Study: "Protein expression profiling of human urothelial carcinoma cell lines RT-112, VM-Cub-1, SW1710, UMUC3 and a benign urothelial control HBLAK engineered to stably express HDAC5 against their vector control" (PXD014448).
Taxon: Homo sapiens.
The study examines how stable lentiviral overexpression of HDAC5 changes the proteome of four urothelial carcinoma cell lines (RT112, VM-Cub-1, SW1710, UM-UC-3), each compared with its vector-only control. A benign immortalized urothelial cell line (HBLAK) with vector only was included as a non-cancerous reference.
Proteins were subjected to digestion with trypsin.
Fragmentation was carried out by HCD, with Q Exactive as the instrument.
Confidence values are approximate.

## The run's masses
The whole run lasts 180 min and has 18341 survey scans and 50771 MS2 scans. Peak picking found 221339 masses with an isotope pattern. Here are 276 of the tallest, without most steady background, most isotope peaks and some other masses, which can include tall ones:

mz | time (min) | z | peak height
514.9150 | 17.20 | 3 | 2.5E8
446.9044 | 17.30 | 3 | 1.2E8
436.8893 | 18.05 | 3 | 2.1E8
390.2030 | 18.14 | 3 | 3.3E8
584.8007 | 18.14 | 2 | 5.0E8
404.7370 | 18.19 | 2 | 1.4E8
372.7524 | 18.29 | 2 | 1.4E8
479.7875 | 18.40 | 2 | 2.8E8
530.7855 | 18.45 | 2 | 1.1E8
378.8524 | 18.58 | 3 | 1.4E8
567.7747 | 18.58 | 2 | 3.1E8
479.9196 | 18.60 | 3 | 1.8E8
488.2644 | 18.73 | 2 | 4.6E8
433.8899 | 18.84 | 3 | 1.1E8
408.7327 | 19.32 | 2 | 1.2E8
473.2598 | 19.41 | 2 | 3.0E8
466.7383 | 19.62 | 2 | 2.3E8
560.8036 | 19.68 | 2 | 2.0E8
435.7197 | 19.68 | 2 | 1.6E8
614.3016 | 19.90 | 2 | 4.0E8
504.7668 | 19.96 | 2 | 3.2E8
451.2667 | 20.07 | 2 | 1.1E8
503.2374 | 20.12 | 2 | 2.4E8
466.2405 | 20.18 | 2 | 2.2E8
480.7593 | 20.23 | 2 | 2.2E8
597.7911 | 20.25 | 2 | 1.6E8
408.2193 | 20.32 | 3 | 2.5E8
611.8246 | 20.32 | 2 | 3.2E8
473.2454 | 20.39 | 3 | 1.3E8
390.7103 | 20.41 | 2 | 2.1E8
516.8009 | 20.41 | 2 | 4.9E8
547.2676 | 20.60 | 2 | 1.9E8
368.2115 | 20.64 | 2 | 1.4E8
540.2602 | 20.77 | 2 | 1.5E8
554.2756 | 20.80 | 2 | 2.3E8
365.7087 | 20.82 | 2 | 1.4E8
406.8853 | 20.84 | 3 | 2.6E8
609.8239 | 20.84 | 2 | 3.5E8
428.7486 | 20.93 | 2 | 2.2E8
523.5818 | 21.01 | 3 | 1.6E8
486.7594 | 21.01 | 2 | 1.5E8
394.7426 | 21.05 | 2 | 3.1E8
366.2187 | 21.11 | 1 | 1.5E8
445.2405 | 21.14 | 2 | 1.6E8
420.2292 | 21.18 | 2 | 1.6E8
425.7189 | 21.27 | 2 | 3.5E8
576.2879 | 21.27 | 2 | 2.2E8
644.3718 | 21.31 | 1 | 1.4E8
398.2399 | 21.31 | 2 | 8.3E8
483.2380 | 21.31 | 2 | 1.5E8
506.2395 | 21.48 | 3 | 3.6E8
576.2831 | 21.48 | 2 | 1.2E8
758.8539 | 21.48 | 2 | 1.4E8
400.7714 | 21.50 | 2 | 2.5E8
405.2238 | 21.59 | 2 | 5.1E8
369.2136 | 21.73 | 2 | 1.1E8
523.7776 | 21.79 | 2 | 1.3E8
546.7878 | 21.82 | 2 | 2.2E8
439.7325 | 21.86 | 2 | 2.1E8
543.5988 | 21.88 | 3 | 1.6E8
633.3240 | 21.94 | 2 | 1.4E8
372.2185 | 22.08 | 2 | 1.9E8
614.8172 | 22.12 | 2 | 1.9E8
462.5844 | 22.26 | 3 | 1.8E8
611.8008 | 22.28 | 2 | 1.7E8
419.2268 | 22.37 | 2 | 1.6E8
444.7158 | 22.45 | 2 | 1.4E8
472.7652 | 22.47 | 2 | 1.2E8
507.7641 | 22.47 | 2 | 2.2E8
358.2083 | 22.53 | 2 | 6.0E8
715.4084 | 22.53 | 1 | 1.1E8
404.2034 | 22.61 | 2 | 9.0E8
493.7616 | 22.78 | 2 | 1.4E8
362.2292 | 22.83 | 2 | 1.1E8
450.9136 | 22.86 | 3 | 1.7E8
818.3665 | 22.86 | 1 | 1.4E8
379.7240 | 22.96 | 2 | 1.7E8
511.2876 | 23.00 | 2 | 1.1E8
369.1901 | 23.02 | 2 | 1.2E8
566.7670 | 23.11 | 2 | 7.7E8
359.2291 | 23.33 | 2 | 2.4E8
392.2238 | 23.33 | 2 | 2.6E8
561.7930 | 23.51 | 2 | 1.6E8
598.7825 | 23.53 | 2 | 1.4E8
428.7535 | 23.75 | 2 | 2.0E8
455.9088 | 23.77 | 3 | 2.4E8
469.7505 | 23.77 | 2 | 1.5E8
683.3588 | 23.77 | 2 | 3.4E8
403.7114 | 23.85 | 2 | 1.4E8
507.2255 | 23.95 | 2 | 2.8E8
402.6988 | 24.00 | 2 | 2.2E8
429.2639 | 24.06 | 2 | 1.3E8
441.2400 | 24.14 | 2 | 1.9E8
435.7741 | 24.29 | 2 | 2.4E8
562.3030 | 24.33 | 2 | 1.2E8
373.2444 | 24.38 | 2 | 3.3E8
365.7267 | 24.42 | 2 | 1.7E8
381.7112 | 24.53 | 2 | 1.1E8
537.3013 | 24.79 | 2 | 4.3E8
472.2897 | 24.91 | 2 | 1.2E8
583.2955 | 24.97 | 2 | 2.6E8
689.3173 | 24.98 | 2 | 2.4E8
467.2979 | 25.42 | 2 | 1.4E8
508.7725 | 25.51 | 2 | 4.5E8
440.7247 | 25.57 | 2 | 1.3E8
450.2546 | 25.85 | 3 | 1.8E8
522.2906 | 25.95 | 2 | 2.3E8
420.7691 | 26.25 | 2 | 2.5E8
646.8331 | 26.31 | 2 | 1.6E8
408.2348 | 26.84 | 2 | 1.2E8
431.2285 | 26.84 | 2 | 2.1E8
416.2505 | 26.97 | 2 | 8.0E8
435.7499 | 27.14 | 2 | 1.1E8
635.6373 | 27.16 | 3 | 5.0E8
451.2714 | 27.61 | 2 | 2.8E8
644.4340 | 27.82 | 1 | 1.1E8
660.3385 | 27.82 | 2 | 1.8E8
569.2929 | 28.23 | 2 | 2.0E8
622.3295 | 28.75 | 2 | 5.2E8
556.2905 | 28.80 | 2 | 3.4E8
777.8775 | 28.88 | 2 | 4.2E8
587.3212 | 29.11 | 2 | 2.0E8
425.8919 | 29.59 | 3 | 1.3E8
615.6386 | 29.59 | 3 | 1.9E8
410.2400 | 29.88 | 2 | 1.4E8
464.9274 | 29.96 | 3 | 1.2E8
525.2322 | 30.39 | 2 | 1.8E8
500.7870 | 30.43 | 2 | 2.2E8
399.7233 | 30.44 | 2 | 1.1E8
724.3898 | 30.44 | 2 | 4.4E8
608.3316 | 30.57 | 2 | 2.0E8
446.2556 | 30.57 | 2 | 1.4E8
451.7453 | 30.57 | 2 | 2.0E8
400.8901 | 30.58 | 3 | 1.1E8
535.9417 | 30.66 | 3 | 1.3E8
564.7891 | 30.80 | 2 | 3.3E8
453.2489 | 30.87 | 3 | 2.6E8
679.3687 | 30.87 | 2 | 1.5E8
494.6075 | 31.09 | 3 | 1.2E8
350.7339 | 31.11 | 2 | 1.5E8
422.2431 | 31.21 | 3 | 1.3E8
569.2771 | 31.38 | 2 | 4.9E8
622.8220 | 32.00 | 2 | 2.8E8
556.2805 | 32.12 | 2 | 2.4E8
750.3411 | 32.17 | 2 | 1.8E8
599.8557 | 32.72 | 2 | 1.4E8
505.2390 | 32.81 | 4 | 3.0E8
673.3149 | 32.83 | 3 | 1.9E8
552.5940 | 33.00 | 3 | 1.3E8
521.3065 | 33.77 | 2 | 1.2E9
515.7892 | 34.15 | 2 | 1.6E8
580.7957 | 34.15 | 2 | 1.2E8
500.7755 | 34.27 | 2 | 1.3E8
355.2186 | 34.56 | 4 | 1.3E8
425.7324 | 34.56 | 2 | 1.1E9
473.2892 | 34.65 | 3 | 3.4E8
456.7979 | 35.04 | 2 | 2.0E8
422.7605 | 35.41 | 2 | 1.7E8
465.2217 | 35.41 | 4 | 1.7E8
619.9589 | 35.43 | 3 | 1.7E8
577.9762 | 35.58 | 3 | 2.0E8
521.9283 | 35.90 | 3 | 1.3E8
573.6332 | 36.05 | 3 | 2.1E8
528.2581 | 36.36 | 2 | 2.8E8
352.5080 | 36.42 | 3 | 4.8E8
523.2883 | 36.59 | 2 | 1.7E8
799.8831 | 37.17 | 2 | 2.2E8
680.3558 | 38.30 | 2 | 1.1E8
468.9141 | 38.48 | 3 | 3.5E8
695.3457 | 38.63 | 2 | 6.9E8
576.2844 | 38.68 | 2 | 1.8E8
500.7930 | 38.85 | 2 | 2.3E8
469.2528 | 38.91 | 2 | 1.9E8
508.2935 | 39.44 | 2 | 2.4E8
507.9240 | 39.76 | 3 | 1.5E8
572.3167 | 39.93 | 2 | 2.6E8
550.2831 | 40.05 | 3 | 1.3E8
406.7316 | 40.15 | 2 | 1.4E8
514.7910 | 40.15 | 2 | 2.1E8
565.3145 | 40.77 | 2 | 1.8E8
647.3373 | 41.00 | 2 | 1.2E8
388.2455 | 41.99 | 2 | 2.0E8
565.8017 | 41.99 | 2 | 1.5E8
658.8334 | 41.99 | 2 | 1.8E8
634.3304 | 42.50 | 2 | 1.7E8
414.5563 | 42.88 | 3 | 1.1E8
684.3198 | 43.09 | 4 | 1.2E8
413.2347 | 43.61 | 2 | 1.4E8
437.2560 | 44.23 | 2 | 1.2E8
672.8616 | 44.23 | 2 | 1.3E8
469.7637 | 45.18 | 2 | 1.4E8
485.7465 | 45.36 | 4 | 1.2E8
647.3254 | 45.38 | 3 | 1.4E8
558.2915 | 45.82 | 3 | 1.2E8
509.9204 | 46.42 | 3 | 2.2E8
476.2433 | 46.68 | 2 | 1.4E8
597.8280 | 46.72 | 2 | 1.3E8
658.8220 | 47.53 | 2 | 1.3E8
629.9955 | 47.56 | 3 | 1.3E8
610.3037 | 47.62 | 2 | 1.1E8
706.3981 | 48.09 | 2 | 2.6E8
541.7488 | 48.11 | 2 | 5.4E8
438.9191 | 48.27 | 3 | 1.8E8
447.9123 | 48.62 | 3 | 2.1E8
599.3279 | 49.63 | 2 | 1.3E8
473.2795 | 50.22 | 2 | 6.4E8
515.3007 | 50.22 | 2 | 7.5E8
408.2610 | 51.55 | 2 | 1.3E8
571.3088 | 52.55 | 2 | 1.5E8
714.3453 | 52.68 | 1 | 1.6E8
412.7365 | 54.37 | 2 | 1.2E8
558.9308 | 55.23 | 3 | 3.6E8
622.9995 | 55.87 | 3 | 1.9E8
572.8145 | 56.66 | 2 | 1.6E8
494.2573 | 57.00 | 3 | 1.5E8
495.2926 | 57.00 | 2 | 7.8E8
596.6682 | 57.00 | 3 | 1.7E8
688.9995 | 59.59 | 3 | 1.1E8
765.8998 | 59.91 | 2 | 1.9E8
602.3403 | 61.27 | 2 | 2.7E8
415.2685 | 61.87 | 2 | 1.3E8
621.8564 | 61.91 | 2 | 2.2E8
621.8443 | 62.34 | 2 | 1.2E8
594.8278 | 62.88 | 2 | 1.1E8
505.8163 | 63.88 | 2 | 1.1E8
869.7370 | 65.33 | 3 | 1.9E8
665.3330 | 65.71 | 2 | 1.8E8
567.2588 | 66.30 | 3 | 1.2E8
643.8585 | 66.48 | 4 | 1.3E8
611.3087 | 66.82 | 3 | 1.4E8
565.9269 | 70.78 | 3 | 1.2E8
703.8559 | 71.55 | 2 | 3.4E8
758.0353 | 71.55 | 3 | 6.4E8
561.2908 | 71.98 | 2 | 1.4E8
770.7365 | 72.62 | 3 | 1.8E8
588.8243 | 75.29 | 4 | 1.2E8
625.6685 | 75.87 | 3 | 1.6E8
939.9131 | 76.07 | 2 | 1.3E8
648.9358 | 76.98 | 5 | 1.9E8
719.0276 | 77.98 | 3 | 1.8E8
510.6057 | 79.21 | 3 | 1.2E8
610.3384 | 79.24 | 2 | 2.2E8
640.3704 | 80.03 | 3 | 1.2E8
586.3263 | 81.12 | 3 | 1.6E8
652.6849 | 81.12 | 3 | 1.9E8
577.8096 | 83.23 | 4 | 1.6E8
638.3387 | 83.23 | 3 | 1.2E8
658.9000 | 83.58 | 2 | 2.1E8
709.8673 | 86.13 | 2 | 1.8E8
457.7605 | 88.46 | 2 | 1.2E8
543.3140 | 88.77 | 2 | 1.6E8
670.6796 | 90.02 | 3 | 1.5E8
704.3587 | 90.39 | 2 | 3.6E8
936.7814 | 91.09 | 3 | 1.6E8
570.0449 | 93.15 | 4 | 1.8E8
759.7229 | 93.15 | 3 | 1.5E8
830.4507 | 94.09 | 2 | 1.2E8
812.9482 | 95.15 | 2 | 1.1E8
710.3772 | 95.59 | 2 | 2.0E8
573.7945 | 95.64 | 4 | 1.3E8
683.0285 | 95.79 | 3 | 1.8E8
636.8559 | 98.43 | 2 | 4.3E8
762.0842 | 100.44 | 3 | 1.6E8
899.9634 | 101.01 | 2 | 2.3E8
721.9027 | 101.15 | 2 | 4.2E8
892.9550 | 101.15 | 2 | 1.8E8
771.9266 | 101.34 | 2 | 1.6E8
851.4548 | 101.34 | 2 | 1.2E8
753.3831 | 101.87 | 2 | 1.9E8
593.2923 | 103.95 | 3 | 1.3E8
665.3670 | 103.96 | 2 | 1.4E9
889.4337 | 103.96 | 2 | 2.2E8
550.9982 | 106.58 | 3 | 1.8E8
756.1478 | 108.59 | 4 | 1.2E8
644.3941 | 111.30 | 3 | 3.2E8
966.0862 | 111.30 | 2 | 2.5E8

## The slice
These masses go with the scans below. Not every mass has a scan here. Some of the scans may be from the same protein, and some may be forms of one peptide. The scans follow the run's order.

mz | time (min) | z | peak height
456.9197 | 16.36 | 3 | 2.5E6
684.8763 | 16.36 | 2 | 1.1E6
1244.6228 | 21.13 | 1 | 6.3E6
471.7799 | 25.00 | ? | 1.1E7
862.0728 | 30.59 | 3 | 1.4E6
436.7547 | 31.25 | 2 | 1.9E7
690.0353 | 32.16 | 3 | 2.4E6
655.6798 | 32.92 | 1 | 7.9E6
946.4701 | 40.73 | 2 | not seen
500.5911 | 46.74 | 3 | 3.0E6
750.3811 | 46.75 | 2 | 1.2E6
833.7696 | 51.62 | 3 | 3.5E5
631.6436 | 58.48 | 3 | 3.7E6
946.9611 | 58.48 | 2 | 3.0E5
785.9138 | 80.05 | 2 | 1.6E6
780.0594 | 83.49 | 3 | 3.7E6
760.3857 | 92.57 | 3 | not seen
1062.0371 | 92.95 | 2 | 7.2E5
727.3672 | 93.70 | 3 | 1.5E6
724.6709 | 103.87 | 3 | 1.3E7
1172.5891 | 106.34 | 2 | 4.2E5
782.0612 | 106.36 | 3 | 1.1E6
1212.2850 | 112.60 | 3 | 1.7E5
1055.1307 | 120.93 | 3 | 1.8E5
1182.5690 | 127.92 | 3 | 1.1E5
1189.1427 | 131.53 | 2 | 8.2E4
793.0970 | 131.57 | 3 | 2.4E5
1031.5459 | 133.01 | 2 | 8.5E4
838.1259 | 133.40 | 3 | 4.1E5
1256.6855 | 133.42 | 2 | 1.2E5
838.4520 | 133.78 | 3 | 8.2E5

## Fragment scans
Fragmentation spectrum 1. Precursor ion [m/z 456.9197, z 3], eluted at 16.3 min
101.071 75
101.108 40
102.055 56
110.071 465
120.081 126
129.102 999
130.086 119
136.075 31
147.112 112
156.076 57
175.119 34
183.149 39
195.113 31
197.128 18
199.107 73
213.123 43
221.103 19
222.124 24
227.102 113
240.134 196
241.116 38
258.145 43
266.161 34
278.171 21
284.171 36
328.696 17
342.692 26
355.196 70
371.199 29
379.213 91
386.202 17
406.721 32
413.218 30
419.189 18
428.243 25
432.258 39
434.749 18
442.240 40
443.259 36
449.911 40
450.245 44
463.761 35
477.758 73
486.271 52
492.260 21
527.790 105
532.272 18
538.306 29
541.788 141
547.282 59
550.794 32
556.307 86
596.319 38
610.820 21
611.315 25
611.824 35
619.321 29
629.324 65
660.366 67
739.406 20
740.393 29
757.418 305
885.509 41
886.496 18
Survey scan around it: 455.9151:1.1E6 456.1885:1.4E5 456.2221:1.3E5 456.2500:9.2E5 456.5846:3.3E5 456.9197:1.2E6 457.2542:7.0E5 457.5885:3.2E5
Potential peptides:
1. KEPEKPIDREK (high, 99%)
Peak assignments: a1 = 101.108, E immonium = 102.055, y1-H2O = 129.102, y1-NH3 = 130.086, y1 = 147.112, b2-H2O = 240.134, b2-NH3 = 241.116, b2 = 258.145, b3 = 355.196, y6²⁺ = 379.213, y3 = 432.258, y7-NH3²⁺ = 434.749, y7²⁺ = 443.259, y4 = 547.282, y9²⁺ = 556.307, internal PIDRE = 611.315, b10²⁺ = 611.824, y5 = 660.366, y6-H2O = 739.406, y6-NH3 = 740.393, y6 = 757.418, y7 = 885.509

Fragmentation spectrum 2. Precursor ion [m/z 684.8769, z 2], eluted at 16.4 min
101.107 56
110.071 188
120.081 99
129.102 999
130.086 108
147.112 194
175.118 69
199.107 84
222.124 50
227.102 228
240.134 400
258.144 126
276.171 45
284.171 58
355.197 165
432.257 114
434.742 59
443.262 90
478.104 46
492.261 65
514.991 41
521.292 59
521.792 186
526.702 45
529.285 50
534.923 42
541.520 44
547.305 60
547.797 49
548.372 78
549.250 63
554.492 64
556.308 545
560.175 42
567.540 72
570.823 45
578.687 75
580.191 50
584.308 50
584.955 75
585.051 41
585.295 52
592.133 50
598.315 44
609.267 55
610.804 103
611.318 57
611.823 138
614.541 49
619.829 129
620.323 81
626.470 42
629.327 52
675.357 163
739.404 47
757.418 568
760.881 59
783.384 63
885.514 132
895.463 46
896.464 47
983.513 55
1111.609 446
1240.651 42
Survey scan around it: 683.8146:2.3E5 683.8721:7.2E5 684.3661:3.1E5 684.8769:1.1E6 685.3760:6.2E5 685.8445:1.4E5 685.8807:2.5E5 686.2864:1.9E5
Same neutral mass as scan 1, at another charge and at about the same time. Shared peaks include scan 1's b3, b10²⁺, y1, y3, y6, y7, y7²⁺ and y9²⁺.
Potential peptides:
1. KEPEKPIDREK (high, 99%)
Peak assignments: a1 = 101.107, y1-H2O = 129.102, y1-NH3 = 130.086, y1 = 147.112, internal EP-CO = 199.107, internal EP = 227.102, b2-H2O = 240.134, b2 = 258.144, b3 = 355.197, y3 = 432.257, y7²⁺ = 443.262, b9²⁺ = 547.305, y9-NH3²⁺ = 547.797, y9²⁺ = 556.308, internal PIDRE = 611.318, b10²⁺ = 611.823, y6-H2O = 739.404, y6 = 757.418, y7 = 885.514, y9 = 1111.609, y10 = 1240.651

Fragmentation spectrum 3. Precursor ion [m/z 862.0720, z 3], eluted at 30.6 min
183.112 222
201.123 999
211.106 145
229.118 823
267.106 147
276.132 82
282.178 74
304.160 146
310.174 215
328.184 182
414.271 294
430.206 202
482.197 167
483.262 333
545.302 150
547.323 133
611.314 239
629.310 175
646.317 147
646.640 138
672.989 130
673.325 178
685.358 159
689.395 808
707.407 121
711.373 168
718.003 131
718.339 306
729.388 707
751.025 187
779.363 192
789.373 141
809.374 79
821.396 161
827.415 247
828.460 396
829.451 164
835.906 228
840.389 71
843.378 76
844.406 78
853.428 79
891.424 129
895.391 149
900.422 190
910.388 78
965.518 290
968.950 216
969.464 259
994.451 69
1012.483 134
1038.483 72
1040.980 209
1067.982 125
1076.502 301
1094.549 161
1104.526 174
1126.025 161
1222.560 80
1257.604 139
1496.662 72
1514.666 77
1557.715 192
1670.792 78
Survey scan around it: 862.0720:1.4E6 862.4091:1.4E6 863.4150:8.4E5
Potential peptides:
1. EVVAGSHELGQDYEH[Carbamidomethyl]VTMLQER (very low, 30%)
2. EVVAGSHELGQDYEHVTM[Carbamidomethyl]LQER (very low, 10%)
The site of the modification is ambiguous.
Peak assignments (best match): a2 = 201.123, b2-H2O = 211.106, b2 = 229.118, y2 = 304.160, b3-H2O = 310.174, b3 = 328.184, y4 = 545.302, b8 = 809.374, b19-H2O²⁺ = 1067.982, b12 = 1222.560, b14-H2O = 1496.662, b14 = 1514.666

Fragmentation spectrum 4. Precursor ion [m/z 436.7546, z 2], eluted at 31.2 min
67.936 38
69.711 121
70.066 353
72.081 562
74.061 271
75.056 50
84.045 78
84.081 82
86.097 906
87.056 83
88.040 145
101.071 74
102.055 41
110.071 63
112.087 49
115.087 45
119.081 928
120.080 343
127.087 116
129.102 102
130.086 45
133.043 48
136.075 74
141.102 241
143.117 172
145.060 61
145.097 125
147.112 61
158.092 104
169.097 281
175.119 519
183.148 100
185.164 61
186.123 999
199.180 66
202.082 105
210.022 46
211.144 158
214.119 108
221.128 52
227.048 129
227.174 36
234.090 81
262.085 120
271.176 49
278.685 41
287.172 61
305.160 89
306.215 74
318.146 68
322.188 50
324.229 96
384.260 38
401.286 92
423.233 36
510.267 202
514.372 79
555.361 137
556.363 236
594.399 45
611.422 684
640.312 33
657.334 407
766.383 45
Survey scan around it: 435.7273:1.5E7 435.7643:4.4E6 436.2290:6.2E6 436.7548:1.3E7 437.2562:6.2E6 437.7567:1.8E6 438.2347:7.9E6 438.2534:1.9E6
Potential peptides:
1. TC[Carbamidomethyl]PLLLR (fairly high, 95%)
Peak assignments: P immonium = 70.066, a1 = 74.061, L/I immonium = 86.097, R-NH3 immonium = 112.087, C(cam) immonium = 133.043, y1-NH3 = 158.092, y1 = 175.119, a2 = 234.090, b2 = 262.085, y2-NH3 = 271.176, y5²⁺ = 306.215, internal PLL = 324.229, y3-NH3 = 384.260, y3 = 401.286, y4 = 514.372, y5-NH3 = 594.399, y5 = 611.422

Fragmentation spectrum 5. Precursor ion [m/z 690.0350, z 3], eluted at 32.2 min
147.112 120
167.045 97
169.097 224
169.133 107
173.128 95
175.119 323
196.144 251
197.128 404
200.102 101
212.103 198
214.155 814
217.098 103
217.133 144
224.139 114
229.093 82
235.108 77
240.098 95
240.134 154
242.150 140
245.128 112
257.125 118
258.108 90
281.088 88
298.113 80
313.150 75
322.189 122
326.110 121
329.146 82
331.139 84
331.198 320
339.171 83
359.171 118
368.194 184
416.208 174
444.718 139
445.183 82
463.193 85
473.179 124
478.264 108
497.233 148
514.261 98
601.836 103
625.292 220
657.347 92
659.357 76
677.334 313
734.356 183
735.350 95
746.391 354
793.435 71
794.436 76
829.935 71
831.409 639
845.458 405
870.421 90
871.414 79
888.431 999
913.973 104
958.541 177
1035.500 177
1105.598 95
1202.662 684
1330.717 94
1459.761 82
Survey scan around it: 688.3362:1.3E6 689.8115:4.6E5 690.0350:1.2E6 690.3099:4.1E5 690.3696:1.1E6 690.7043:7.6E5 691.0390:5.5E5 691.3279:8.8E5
Potential peptides:
1. QIPAAQEQPFIVSNQNKR (high, 99%)
Peak assignments: y1 = 175.119, a2 = 214.155, b2-H2O = 224.139, internal PAA = 240.134, b2 = 242.150, internal AQE = 329.146, internal PAAQ = 368.194, internal PAAQE = 497.233, y10²⁺ = 601.836, internal PAAQEQ = 625.292, y11-NH3²⁺ = 657.347, y5 = 659.357, y6 = 746.391, y14²⁺ = 829.935, y7 = 845.458, y16²⁺ = 913.973, y8 = 958.541, y9 = 1105.598, y10 = 1202.662, y11 = 1330.717, y12 = 1459.761

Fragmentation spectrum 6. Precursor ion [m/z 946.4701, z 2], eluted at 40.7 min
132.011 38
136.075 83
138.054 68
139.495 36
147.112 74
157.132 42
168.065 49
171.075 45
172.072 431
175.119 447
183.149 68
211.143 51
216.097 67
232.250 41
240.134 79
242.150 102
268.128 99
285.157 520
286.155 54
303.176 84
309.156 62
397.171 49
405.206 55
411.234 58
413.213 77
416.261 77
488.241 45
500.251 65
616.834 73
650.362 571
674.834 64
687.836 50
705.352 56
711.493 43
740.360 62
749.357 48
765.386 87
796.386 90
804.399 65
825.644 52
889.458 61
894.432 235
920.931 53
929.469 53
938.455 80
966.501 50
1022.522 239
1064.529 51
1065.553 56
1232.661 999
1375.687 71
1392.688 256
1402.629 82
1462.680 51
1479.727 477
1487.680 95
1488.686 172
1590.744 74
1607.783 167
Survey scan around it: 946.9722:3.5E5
Potential peptides:
1. NGLQSC[Carbamidomethyl]PIKEDSFLQR (high, 99%)
Peak assignments: b2 = 172.072, y1 = 175.119, internal PI-CO = 183.149, internal PI = 211.143, internal QS = 216.097, internal LQ = 242.150, b3-NH3 = 268.128, b3 = 285.157, y2-NH3 = 286.155, y2 = 303.176, b4 = 413.213, y3 = 416.261, b5 = 500.251, y10²⁺ = 616.834, y5 = 650.362, y11-H2O²⁺ = 687.836, y12²⁺ = 740.360, y6 = 765.386, y13²⁺ = 804.399, y15²⁺ = 889.458, y7 = 894.432, y8 = 1022.522, y10 = 1232.661, y11 = 1392.688, y12 = 1479.727, y13-NH3 = 1590.744, y13 = 1607.783

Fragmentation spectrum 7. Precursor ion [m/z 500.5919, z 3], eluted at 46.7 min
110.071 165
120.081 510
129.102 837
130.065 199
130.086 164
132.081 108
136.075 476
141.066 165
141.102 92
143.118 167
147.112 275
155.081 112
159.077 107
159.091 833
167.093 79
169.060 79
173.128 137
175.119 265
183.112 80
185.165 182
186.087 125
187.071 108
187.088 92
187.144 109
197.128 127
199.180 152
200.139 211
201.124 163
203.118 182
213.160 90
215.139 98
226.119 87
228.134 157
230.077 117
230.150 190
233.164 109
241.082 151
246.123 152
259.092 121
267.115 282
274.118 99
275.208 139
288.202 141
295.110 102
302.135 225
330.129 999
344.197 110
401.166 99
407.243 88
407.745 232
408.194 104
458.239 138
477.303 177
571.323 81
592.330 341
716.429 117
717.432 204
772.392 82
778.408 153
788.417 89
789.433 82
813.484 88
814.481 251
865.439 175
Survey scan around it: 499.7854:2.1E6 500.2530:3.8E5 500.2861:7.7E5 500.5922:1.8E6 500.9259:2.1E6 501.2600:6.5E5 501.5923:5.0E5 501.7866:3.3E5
Potential peptides:
1. M[Oxidation]FIGGLSWDTTKK (high, 99%)
Peak assignments: F immonium = 120.081, y1-H2O = 129.102, y1-NH3 = 130.086, y1 = 147.112, W immonium = 159.091, internal IGG = 228.134, y4-H2O²⁺ = 230.150, a2 = 267.115, y2 = 275.208, b2 = 295.110, b3-CH4SO = 344.197, b3 = 408.194, b5-CH4SO = 458.239, y4 = 477.303, b6-CH4SO = 571.323, y5 = 592.330, y6 = 778.408, y7 = 865.439

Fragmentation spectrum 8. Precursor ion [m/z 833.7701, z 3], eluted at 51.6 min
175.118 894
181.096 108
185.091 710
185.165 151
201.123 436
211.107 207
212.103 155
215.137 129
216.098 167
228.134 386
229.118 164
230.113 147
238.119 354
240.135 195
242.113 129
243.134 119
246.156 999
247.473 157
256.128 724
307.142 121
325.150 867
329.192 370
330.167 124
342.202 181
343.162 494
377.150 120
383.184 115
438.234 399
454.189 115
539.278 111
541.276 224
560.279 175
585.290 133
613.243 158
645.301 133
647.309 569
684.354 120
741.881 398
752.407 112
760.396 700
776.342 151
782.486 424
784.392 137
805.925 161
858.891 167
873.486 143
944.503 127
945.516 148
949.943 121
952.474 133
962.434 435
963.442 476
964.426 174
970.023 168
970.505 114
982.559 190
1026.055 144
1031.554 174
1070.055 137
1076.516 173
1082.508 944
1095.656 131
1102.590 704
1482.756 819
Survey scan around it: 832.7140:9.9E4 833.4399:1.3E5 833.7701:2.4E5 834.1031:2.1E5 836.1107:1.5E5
Potential peptides: no peptide assigned

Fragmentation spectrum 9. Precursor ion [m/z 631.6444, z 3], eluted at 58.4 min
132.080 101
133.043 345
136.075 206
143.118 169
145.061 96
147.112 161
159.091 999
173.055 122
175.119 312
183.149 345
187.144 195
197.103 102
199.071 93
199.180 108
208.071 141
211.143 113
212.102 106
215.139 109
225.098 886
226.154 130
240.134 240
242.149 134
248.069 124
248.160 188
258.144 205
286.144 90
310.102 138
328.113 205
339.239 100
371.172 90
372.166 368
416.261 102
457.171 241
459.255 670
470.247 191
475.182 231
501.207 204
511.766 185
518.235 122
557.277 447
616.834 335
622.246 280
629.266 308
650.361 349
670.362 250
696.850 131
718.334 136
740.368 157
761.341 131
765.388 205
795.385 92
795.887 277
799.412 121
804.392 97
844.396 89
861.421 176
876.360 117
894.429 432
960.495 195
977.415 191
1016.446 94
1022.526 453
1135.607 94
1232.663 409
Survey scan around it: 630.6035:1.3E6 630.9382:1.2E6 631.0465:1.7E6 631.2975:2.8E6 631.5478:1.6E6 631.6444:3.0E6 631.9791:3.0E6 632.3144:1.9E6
Compared with scan 6, the neutral mass is about 0.99 Da heavier. Shared peaks include that scan's y5, y6, y7, y8, y10, y10²⁺, y12²⁺ and y13²⁺. Moved by the same mass: that scan's b2 to 173.055.
Potential peptides:
1. N[Deamidated]GLQSC[Carbamidomethyl]PIKEDSFLQR (fairly high, 95%)
Peak assignments: C(cam) immonium = 133.043, a2 = 145.061, b2 = 173.055, y1 = 175.119, a3 = 258.144, internal PIK = 339.239, internal C[Carbamidomethyl]PI = 371.172, y3 = 416.261, y8²⁺ = 511.766, y10²⁺ = 616.834, y5 = 650.361, y11²⁺ = 696.850, y12²⁺ = 740.368, y6 = 765.388, y13-H2O²⁺ = 795.385, y13²⁺ = 804.392, y7 = 894.429, y8 = 1022.526, y9 = 1135.607, y10 = 1232.663

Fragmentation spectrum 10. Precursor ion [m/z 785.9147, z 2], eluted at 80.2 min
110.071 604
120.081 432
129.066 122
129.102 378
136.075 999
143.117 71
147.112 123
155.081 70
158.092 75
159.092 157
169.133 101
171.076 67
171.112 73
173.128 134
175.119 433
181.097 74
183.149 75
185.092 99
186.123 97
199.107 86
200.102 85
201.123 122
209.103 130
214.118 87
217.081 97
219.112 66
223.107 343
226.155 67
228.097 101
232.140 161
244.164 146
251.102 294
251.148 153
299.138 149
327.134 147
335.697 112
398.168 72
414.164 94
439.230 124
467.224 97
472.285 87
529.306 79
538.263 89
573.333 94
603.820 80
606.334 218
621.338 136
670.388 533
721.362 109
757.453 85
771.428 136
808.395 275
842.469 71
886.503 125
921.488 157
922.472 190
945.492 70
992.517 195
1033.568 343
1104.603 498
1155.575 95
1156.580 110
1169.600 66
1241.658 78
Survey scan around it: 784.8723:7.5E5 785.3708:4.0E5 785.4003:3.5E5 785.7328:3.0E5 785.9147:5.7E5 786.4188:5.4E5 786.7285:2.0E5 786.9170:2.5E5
Potential peptides:
1. TDLHAFENLEIIR (high, 99%)
Peak assignments: H immonium = 110.071, F immonium = 120.081, y1-NH3 = 158.092, y1 = 175.119, b2 = 217.081, a4 = 439.230, b4 = 467.224, b5 = 538.263, y10²⁺ = 621.338, y6 = 757.453, y7 = 886.503, y8 = 1033.568, y9 = 1104.603, y10 = 1241.658

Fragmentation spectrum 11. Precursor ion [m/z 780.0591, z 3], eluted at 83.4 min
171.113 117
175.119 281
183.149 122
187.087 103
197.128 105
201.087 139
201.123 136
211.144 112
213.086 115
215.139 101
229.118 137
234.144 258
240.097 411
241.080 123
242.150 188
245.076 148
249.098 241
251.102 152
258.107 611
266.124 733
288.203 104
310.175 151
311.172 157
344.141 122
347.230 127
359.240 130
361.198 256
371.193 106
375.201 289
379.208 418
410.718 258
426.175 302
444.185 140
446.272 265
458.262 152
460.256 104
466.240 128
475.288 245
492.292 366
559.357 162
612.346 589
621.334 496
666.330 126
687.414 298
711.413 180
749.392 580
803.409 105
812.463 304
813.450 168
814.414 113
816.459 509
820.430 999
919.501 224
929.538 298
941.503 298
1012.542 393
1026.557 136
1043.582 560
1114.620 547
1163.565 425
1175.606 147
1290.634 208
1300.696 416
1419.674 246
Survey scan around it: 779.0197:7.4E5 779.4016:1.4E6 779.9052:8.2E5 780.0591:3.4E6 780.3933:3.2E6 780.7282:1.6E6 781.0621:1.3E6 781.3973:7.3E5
Potential peptides:
1. HQILEQAVEDYAETVHQLSK (high, 99%)
Peak assignments: internal AV = 171.113, internal AE = 201.087, internal TV = 201.123, internal VE = 229.118, y2 = 234.144, internal QI = 242.150, internal ED = 245.076, b2-NH3 = 249.098, b2 = 266.124, b5²⁺ = 311.172, y3 = 347.230, b3-H2O = 361.198, internal LEQ = 371.193, b6²⁺ = 375.201, b3 = 379.208, b7²⁺ = 410.718, y4-NH3 = 458.262, b8²⁺ = 460.256, internal TVHQ = 466.240, y4 = 475.288, b4 = 492.292, y5 = 612.346, b5 = 621.334, y6 = 711.413, b6 = 749.392, b7-NH3 = 803.409, y7 = 812.463, b7 = 820.430, b8 = 919.501, y8 = 941.503, y9 = 1012.542, b10 = 1163.565, y10 = 1175.606, y11 = 1290.634, y12 = 1419.674
Probably mixed in: EQWANLEQLSAIR [z=2] - y1 = 175.119, b2 = 258.107, y2 = 288.203, y3 = 359.240, b3 = 444.185, y4 = 446.272, y5 = 559.357, y6 = 687.414, y7 = 816.459, y8 = 929.538, y9 = 1043.582, y10 = 1114.620, y11 = 1300.696

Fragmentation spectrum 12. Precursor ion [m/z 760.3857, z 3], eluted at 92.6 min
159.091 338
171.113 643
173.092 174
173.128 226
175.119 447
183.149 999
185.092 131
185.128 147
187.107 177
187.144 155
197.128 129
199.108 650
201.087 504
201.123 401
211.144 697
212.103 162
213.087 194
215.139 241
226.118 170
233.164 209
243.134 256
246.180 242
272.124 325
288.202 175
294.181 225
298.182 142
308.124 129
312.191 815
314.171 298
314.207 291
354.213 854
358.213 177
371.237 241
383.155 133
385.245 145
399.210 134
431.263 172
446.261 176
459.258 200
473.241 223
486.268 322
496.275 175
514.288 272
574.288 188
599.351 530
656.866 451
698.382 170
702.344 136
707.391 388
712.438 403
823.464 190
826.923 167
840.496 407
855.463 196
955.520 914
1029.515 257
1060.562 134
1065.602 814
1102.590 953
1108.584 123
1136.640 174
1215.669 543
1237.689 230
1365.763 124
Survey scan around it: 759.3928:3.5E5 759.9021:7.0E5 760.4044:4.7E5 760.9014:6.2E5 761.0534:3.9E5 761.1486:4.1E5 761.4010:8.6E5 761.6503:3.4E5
Potential peptides:
1. EAAEAIEAEGATAPLTELLHSR (fairly high, 90%)
Peak assignments: a2 = 173.092, y1 = 175.119, b2 = 201.087, b3 = 272.124, b4-H2O = 383.155, y3 = 399.210, y7 = 855.463, y9 = 1065.602, y10 = 1136.640, y11 = 1237.689

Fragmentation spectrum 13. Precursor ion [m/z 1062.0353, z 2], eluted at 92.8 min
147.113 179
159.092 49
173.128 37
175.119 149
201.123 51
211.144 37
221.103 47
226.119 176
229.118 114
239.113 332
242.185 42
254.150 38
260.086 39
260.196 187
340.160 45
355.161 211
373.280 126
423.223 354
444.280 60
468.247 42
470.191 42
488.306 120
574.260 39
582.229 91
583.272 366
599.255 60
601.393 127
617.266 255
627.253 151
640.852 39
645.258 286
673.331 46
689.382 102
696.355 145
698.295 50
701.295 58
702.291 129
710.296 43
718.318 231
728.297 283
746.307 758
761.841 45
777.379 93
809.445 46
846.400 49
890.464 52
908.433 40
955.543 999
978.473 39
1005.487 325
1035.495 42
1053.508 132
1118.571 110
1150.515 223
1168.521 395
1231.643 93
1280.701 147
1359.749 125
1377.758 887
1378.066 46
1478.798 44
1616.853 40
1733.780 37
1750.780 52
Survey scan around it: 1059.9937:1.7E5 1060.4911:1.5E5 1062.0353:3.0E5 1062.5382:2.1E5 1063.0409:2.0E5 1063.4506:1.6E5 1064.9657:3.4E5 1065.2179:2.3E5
Potential peptides:
1. GDSFTHTPPLDPQELDILK (high, 99%)
Peak assignments: y1 = 147.113, internal LD-CO = 201.123, internal PL = 211.144, internal TH-H2O = 221.103, internal PQ = 226.119, internal LD = 229.118, internal TH = 239.113, y2-H2O = 242.185, b3 = 260.086, y2 = 260.196, internal THT = 340.160, internal PQE = 355.161, y3 = 373.280, internal PPLD = 423.223, internal PQEL = 468.247, y4 = 488.306, internal PQELD = 583.272, y5 = 601.393, a6 = 617.266, b6-H2O = 627.253, y11²⁺ = 640.852, b6 = 645.258, y12²⁺ = 689.382, internal PQELDI = 696.355, a7 = 718.318, b7-H2O = 728.297, b7 = 746.307, b14²⁺ = 761.841, y8 = 955.543, b10-H2O = 1035.495, b10 = 1053.508, b11-H2O = 1150.515, b11 = 1168.521, y11 = 1280.701, y12-H2O = 1359.749, y12 = 1377.758, y13 = 1478.798, b16-NH3 = 1733.780, b16 = 1750.780

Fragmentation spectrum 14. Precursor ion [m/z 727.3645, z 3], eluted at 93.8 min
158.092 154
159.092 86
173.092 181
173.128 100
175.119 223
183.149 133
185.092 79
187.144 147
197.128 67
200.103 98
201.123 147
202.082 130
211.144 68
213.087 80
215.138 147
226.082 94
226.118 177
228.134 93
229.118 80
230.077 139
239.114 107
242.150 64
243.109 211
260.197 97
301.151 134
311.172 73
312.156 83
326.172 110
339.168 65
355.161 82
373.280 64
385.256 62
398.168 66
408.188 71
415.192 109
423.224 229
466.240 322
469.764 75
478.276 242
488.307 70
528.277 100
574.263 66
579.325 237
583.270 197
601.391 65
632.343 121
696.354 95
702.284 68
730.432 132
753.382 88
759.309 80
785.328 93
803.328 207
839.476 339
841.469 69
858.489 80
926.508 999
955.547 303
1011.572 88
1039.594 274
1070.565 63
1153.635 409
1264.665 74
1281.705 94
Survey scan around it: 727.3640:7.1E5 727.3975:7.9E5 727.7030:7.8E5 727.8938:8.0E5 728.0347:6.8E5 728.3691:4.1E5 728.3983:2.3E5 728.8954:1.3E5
Relative to scan 13, the neutral mass is about 57.02 Da heavier. Recurring here: scan 13's y2, y3, y4, y5 and y8. Moved by the same mass: that scan's b6 to 702.284, b7 to 803.328.
Potential peptides:
1. [Carbamidomethyl]-GDSFTHTPPLDPQELDILK (medium, 70%)
Peak assignments: y3²⁺ = 187.144, a2 = 202.082, b2 = 230.077, y2 = 260.197, internal PLD = 326.172, internal PQE = 355.161, y3 = 373.280, internal PPLD = 423.224, y8-NH3²⁺ = 469.764, y8²⁺ = 478.276, y4 = 488.307, internal PQELD = 583.270, y5 = 601.391, y11-NH3²⁺ = 632.343, internal PQELDI = 696.354, b6 = 702.284, y6 = 730.432, b7 = 803.328, y7-NH3 = 841.469, y7 = 858.489, y8 = 955.547, y9 = 1070.565

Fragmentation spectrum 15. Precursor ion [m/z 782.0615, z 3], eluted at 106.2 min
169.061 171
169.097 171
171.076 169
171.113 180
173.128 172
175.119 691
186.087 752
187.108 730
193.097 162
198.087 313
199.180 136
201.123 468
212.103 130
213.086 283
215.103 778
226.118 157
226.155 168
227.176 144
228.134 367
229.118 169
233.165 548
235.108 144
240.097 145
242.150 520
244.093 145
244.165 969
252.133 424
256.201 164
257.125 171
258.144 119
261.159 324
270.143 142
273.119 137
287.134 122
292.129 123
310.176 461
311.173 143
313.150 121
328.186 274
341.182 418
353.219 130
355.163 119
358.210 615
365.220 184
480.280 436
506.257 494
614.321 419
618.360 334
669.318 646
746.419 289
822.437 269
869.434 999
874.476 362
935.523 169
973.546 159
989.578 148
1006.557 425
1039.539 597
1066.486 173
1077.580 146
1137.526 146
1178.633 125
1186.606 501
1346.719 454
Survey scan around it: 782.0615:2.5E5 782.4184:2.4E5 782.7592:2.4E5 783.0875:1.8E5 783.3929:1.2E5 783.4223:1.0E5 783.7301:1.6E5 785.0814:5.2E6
Potential peptides:
1. IFSGPSSEQFGYAVQQFINPK (fairly high, 90%)
Peak assignments: y2-H2O = 226.155, a2 = 233.165, y2 = 244.165, b2 = 261.159, internal FSG = 292.129, y3-NH3 = 341.182, y3 = 358.210, y5 = 618.360, y6 = 746.419, y15-H2O²⁺ = 869.434, y7 = 874.476, y8 = 973.546, b11 = 1137.526

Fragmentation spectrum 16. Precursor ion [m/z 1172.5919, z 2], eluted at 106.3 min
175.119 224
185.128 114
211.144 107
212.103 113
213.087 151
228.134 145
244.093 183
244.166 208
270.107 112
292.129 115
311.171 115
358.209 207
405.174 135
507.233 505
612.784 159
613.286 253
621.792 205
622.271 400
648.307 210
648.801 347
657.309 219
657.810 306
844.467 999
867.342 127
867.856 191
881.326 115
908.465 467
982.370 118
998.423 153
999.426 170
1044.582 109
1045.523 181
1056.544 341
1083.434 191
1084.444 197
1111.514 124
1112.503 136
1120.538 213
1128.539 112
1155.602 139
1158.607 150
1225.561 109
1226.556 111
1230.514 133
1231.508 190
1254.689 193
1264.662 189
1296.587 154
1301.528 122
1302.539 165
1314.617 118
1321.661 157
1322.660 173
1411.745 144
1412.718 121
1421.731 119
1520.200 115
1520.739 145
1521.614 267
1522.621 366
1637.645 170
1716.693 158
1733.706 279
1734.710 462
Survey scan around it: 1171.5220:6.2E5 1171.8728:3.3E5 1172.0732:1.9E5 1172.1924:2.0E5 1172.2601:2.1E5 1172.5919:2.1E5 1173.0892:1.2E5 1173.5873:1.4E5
Potential peptides:
1. IFSGPSSEQFGYAVQQFINPK (fairly high, 90%)
Peak assignments: y2 = 244.166, y3 = 358.209, y9 = 1044.582, y11 = 1264.662, y12 = 1411.745

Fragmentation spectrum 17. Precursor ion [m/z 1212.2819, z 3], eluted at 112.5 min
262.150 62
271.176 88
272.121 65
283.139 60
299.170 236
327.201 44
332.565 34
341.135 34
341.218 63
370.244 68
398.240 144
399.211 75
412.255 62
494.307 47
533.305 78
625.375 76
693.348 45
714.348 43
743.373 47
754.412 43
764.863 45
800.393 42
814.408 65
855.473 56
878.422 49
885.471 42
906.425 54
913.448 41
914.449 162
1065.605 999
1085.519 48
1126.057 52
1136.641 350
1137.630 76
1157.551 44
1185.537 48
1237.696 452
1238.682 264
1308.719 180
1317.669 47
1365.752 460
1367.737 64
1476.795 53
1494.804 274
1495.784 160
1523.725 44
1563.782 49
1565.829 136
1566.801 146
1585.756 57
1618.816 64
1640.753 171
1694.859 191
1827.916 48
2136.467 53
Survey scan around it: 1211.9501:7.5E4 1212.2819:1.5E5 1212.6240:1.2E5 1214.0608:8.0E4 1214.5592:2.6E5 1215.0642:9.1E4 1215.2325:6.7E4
Potential peptides:
1. VAAGVLC[Carbamidomethyl]ELAQDKEAAEAIEAEGATAPLTELLHSR via the M+1 peak (medium, 65%)
2. VAAGVLC[Carbamidomethyl]ELAQ[Deamidated]DKEAAEAIEAEGATAPLTELLHSR (very low, 20%)
The extra dalton could be deamidation or an isotope peak.
Peak assignments (best match): y2 = 262.150, a4 = 271.176, b4 = 299.170, internal AGVL = 341.218, a5 = 370.244, b5 = 398.240, y3 = 399.211, y9²⁺ = 533.305, y5 = 625.375, y6 = 754.412, b8 = 800.393, y7 = 855.473, b17²⁺ = 878.422, y9 = 1065.605, b22-H2O²⁺ = 1126.057, y10 = 1136.641, y11 = 1237.696, y12 = 1308.719, y13 = 1365.752, y14-H2O = 1476.795, y14 = 1494.804, y15 = 1565.829, y30²⁺ = 1618.816, y16 = 1694.859

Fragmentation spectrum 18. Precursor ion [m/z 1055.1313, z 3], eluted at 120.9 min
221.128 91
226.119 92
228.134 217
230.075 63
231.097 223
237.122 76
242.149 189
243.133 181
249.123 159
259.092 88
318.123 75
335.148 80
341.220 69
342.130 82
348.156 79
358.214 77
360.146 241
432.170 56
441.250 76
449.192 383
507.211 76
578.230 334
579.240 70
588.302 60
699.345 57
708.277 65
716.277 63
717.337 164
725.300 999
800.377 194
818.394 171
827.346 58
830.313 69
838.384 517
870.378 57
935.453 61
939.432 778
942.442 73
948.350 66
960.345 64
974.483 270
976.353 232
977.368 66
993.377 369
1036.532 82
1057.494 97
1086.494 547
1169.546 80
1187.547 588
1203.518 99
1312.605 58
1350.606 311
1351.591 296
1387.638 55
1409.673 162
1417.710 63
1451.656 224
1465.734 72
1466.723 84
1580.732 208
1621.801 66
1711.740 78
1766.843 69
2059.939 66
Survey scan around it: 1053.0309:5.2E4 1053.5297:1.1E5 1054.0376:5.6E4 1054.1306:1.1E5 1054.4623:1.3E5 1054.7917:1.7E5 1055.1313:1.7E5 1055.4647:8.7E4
Potential peptides:
1. IEDENDNYPIFTEETYTFTIFENC[Carbamidomethyl]R via the M+3 peak (high, 99%)
Peak assignments: internal FT-CO = 221.128, internal ND = 230.075, internal TE = 231.097, b2 = 243.133, internal FT = 249.123, internal EE = 259.092, y2-NH3 = 318.123, y2 = 335.148, internal PIF = 358.214, y3-NH3 = 432.170, y3 = 449.192, internal FTEE = 507.211, y4 = 578.230, internal PIFTE = 588.302, y5-NH3 = 708.277, b6 = 716.277, y11-H2O²⁺ = 717.337, y5 = 725.300, b7 = 830.313, y6 = 838.384, y7 = 939.432, b8-NH3 = 976.353, b8 = 993.377, y8 = 1086.494, y9-H2O = 1169.546, y9 = 1187.547, b10 = 1203.518

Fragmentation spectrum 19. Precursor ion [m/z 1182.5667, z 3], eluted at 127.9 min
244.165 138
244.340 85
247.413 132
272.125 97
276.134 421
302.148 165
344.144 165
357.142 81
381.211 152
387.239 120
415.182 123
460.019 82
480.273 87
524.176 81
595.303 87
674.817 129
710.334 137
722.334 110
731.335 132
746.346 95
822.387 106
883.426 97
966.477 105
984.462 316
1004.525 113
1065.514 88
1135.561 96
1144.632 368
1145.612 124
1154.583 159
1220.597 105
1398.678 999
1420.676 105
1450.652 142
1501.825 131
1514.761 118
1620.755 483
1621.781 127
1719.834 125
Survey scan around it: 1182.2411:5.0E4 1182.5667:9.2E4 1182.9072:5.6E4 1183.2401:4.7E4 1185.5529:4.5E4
Potential peptides:
1. DVESDSAKQFLQAAEAIDDIPFGITSNSDVFSK via the M+1 peak (medium, 70%)
2. DVESDSAKQFLQ[Deamidated]AAEAIDDIPFGITSNSDVFSK (very low, 10%)
The extra dalton could be deamidation or an isotope peak.
Peak assignments (best match): internal AAE = 272.125, internal PFG = 302.148, b3 = 344.144, y3 = 381.211, internal AIDD = 415.182, y4 = 480.273, y5 = 595.303, b12²⁺ = 674.817, b13²⁺ = 710.334, y8 = 883.426, y9 = 984.462, b20-NH3²⁺ = 1065.514, y11 = 1154.583, b11 = 1220.597, y13 = 1398.678

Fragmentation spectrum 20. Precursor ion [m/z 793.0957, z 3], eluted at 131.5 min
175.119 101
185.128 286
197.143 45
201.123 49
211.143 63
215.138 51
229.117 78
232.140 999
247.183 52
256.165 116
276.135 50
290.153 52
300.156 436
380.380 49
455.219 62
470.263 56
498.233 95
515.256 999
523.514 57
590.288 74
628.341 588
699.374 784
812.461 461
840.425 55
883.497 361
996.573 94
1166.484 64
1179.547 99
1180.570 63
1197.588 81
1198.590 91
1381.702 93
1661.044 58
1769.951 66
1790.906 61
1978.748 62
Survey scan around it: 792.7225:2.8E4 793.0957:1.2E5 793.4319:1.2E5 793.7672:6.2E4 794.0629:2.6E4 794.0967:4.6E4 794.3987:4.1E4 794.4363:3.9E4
Potential peptides:
1. ALDLGTFTGYSALALALALPADGR (high, 99%)
Peak assignments: y1 = 175.119, b2 = 185.128, internal LD-CO = 201.123, internal LP = 211.143, internal LD = 229.117, y2 = 232.140, internal ALA = 256.165, b3 = 300.156, b5 = 470.263, y5-NH3 = 498.233, y5 = 515.256, y6 = 628.341, y7 = 699.374, y8 = 812.461, y9 = 883.497, y10 = 996.573, b12 = 1197.588, b12+i = 1198.590, b14 = 1381.702

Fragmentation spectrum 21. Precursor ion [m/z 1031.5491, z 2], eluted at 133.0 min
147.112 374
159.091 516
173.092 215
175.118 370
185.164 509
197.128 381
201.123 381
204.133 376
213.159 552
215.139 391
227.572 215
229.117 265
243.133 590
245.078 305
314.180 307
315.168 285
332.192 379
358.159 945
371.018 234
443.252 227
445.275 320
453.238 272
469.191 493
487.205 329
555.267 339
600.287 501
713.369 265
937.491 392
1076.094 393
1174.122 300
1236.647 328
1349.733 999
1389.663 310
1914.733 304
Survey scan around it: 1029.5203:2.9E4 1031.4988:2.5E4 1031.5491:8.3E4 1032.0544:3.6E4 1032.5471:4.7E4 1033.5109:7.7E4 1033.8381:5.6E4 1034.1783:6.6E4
Potential peptides:
1. ELEDLIIEAVYTDIIQGK (high, 99%)
Peak assignments: y1 = 147.112, internal DL-CO = 201.123, y2 = 204.133, a2 = 215.139, internal DL = 229.117, b2 = 243.133, internal ED = 245.078, y3-H2O = 314.180, y3-NH3 = 315.168, y3 = 332.192, internal LED = 358.159, internal TDII = 443.252, y4 = 445.275, b4-H2O = 469.191, b4 = 487.205, b5 = 600.287, b6 = 713.369, y8 = 937.491, y11 = 1236.647, y12 = 1349.733

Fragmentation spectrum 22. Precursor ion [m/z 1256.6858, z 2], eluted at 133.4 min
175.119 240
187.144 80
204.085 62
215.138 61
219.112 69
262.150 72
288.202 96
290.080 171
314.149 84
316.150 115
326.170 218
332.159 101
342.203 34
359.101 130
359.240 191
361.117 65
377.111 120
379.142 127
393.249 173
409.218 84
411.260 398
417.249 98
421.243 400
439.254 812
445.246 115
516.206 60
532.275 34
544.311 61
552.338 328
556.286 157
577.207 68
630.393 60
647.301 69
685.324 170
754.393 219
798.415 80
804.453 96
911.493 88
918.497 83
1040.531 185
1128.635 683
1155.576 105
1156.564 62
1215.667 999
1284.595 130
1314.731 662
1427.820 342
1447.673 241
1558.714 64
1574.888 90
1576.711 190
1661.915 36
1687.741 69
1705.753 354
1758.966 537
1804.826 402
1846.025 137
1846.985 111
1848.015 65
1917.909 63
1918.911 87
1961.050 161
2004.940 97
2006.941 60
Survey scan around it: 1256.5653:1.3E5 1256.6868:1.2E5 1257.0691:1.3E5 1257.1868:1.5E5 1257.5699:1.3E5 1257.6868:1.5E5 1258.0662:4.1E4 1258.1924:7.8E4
Potential peptides:
1. [Gln->pyro-Glu]-QITIIDSPSFIVSPLNSSSALALR (high, 99%)
Peak assignments: y1 = 175.119, internal IT-CO = 187.144, internal IT = 215.138, y2 = 288.202, internal PSF-H2O = 314.149, internal IDS = 316.150, b3 = 326.170, internal PSF = 332.159, internal IID = 342.203, y3 = 359.240, a4 = 411.260, b4-H2O = 421.243, b4 = 439.254, internal PSFI = 445.246, internal PSFIV = 544.311, b5 = 552.338, y6 = 630.393, b7 = 754.393, y8 = 804.453, y9 = 918.497, y11 = 1128.635, y12 = 1215.667, y13 = 1314.731, y14 = 1427.820, y15 = 1574.888, y16 = 1661.915, y17 = 1758.966

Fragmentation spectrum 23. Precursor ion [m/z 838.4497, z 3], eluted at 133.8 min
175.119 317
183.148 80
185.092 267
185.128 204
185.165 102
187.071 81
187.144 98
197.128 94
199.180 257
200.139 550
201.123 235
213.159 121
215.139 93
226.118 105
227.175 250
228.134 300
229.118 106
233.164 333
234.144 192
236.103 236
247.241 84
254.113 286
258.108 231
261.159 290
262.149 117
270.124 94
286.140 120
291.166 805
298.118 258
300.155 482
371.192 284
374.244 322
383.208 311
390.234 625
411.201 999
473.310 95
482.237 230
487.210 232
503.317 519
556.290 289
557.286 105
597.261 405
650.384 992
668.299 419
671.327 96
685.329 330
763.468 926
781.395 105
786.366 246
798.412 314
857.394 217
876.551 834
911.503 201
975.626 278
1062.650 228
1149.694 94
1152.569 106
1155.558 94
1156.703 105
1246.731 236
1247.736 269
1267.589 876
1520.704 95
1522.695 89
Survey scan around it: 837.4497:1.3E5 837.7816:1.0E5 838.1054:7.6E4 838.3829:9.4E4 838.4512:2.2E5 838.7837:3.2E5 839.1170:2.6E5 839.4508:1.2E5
Potential peptides:
1. [Gln->pyro-Glu]-QWLADALKENDPSSVLLFLVGSK (high, 99%)
Peak assignments: internal PS = 185.092, internal LA = 185.128, internal VL-CO = 185.165, internal AD = 187.071, internal LL-CO = 199.180, internal VL = 213.159, internal LL = 227.175, internal LF-CO = 233.164, y2 = 234.144, internal ADA = 258.108, internal LF = 261.159, a2 = 270.124, y3 = 291.166, b2 = 298.118, internal LAD = 300.155, internal LADA = 371.192, internal LLF = 374.244, a3 = 383.208, y4 = 390.234, b3 = 411.201, internal VLLF = 473.310, b4 = 482.237, internal KEND = 487.210, y5 = 503.317, b5 = 597.261, y6 = 650.384, b6 = 668.299, y7 = 763.468, y8 = 876.551, y9 = 975.626, y10 = 1062.650, y11 = 1149.694, b10 = 1152.569, y12 = 1246.731, y12+i = 1247.736, b11 = 1267.589, b14-H2O = 1520.704

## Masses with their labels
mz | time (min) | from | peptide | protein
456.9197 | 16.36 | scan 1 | KEPEKPIDREK | SAP18
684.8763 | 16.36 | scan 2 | KEPEKPIDREK | SAP18
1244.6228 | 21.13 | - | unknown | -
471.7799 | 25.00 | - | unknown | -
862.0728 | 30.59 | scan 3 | EVVAGSHELGQDYEH[Carbamidomethyl]VTMLQER (only a guess) | SPTBN1, if the peptide is right
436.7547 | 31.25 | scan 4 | TC[Carbamidomethyl]PLLLR | SAP18
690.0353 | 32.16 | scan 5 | QIPAAQEQPFIVSNQNKR | ITGA2
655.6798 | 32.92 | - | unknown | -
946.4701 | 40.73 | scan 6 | NGLQSC[Carbamidomethyl]PIKEDSFLQR | EGFR
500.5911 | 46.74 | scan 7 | M[Oxidation]FIGGLSWDTTKK | HNRNPD
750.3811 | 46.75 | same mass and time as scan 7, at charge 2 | M[Oxidation]FIGGLSWDTTKK | HNRNPD
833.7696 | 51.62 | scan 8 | unknown | -
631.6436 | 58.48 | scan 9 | N[Deamidated]GLQSC[Carbamidomethyl]PIKEDSFLQR | EGFR
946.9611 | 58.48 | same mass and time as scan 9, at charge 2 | N[Deamidated]GLQSC[Carbamidomethyl]PIKEDSFLQR | EGFR
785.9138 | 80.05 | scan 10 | TDLHAFENLEIIR | EGFR
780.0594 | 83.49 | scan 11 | HQILEQAVEDYAETVHQLSK | SPTBN1
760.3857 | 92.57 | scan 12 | EAAEAIEAEGATAPLTELLHSR | CTNNB1
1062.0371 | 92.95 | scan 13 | GDSFTHTPPLDPQELDILK | EGFR
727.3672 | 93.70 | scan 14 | [Carbamidomethyl]-GDSFTHTPPLDPQELDILK (uncertain) | EGFR, if the peptide is right
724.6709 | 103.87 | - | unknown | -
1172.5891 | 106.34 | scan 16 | IFSGPSSEQFGYAVQQFINPK | ITGA2
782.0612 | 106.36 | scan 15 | IFSGPSSEQFGYAVQQFINPK | ITGA2
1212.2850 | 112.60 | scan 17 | VAAGVLC[Carbamidomethyl]ELAQDKEAAEAIEAEGATAPLTELLHSR via the M+1 peak (uncertain) | CTNNB1
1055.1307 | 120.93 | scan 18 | IEDENDNYPIFTEETYTFTIFENC[Carbamidomethyl]R via the M+3 peak | DSC2
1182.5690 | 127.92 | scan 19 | DVESDSAKQFLQAAEAIDDIPFGITSNSDVFSK via the M+1 peak (uncertain) | P4HB, if the peptide is right
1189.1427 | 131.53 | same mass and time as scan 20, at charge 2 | ALDLGTFTGYSALALALALPADGR | COMTD1
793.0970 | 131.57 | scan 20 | ALDLGTFTGYSALALALALPADGR | COMTD1
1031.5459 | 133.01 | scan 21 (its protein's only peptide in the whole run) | ELEDLIIEAVYTDIIQGK | COPS7B (rests on one peptide)
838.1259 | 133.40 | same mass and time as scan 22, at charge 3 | [Gln->pyro-Glu]-QITIIDSPSFIVSPLNSSSALALR | GNL3
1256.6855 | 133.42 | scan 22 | [Gln->pyro-Glu]-QITIIDSPSFIVSPLNSSSALALR | GNL3
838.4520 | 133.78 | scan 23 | [Gln->pyro-Glu]-QWLADALKENDPSSVLLFLVGSK | RAB34

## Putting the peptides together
- Scans 1, 2 and 4: 2 peptides of Histone deacetylase complex subunit SAP18 (SAP18, O00422). These scans cover residues 14-31 of its 153 residues.
- Scans 5, 15 and 16: 2 peptides of Integrin alpha-2 (ITGA2, P17301). These scans cover residues 39-59 and 805-822 of its 1181 residues.
- Scans 6, 9, 10 and 13: 3 peptides of Epidermal growth factor receptor (EGFR, P00533). These scans cover residues 378-396, 415-427 and 1053-1068 of its 1210 residues. Scan 14 may belong here too.
- Scans 12 and 17: 2 peptides of Catenin beta-1 (CTNNB1, P35222). These scans cover residues 613-647 of its 781 residues.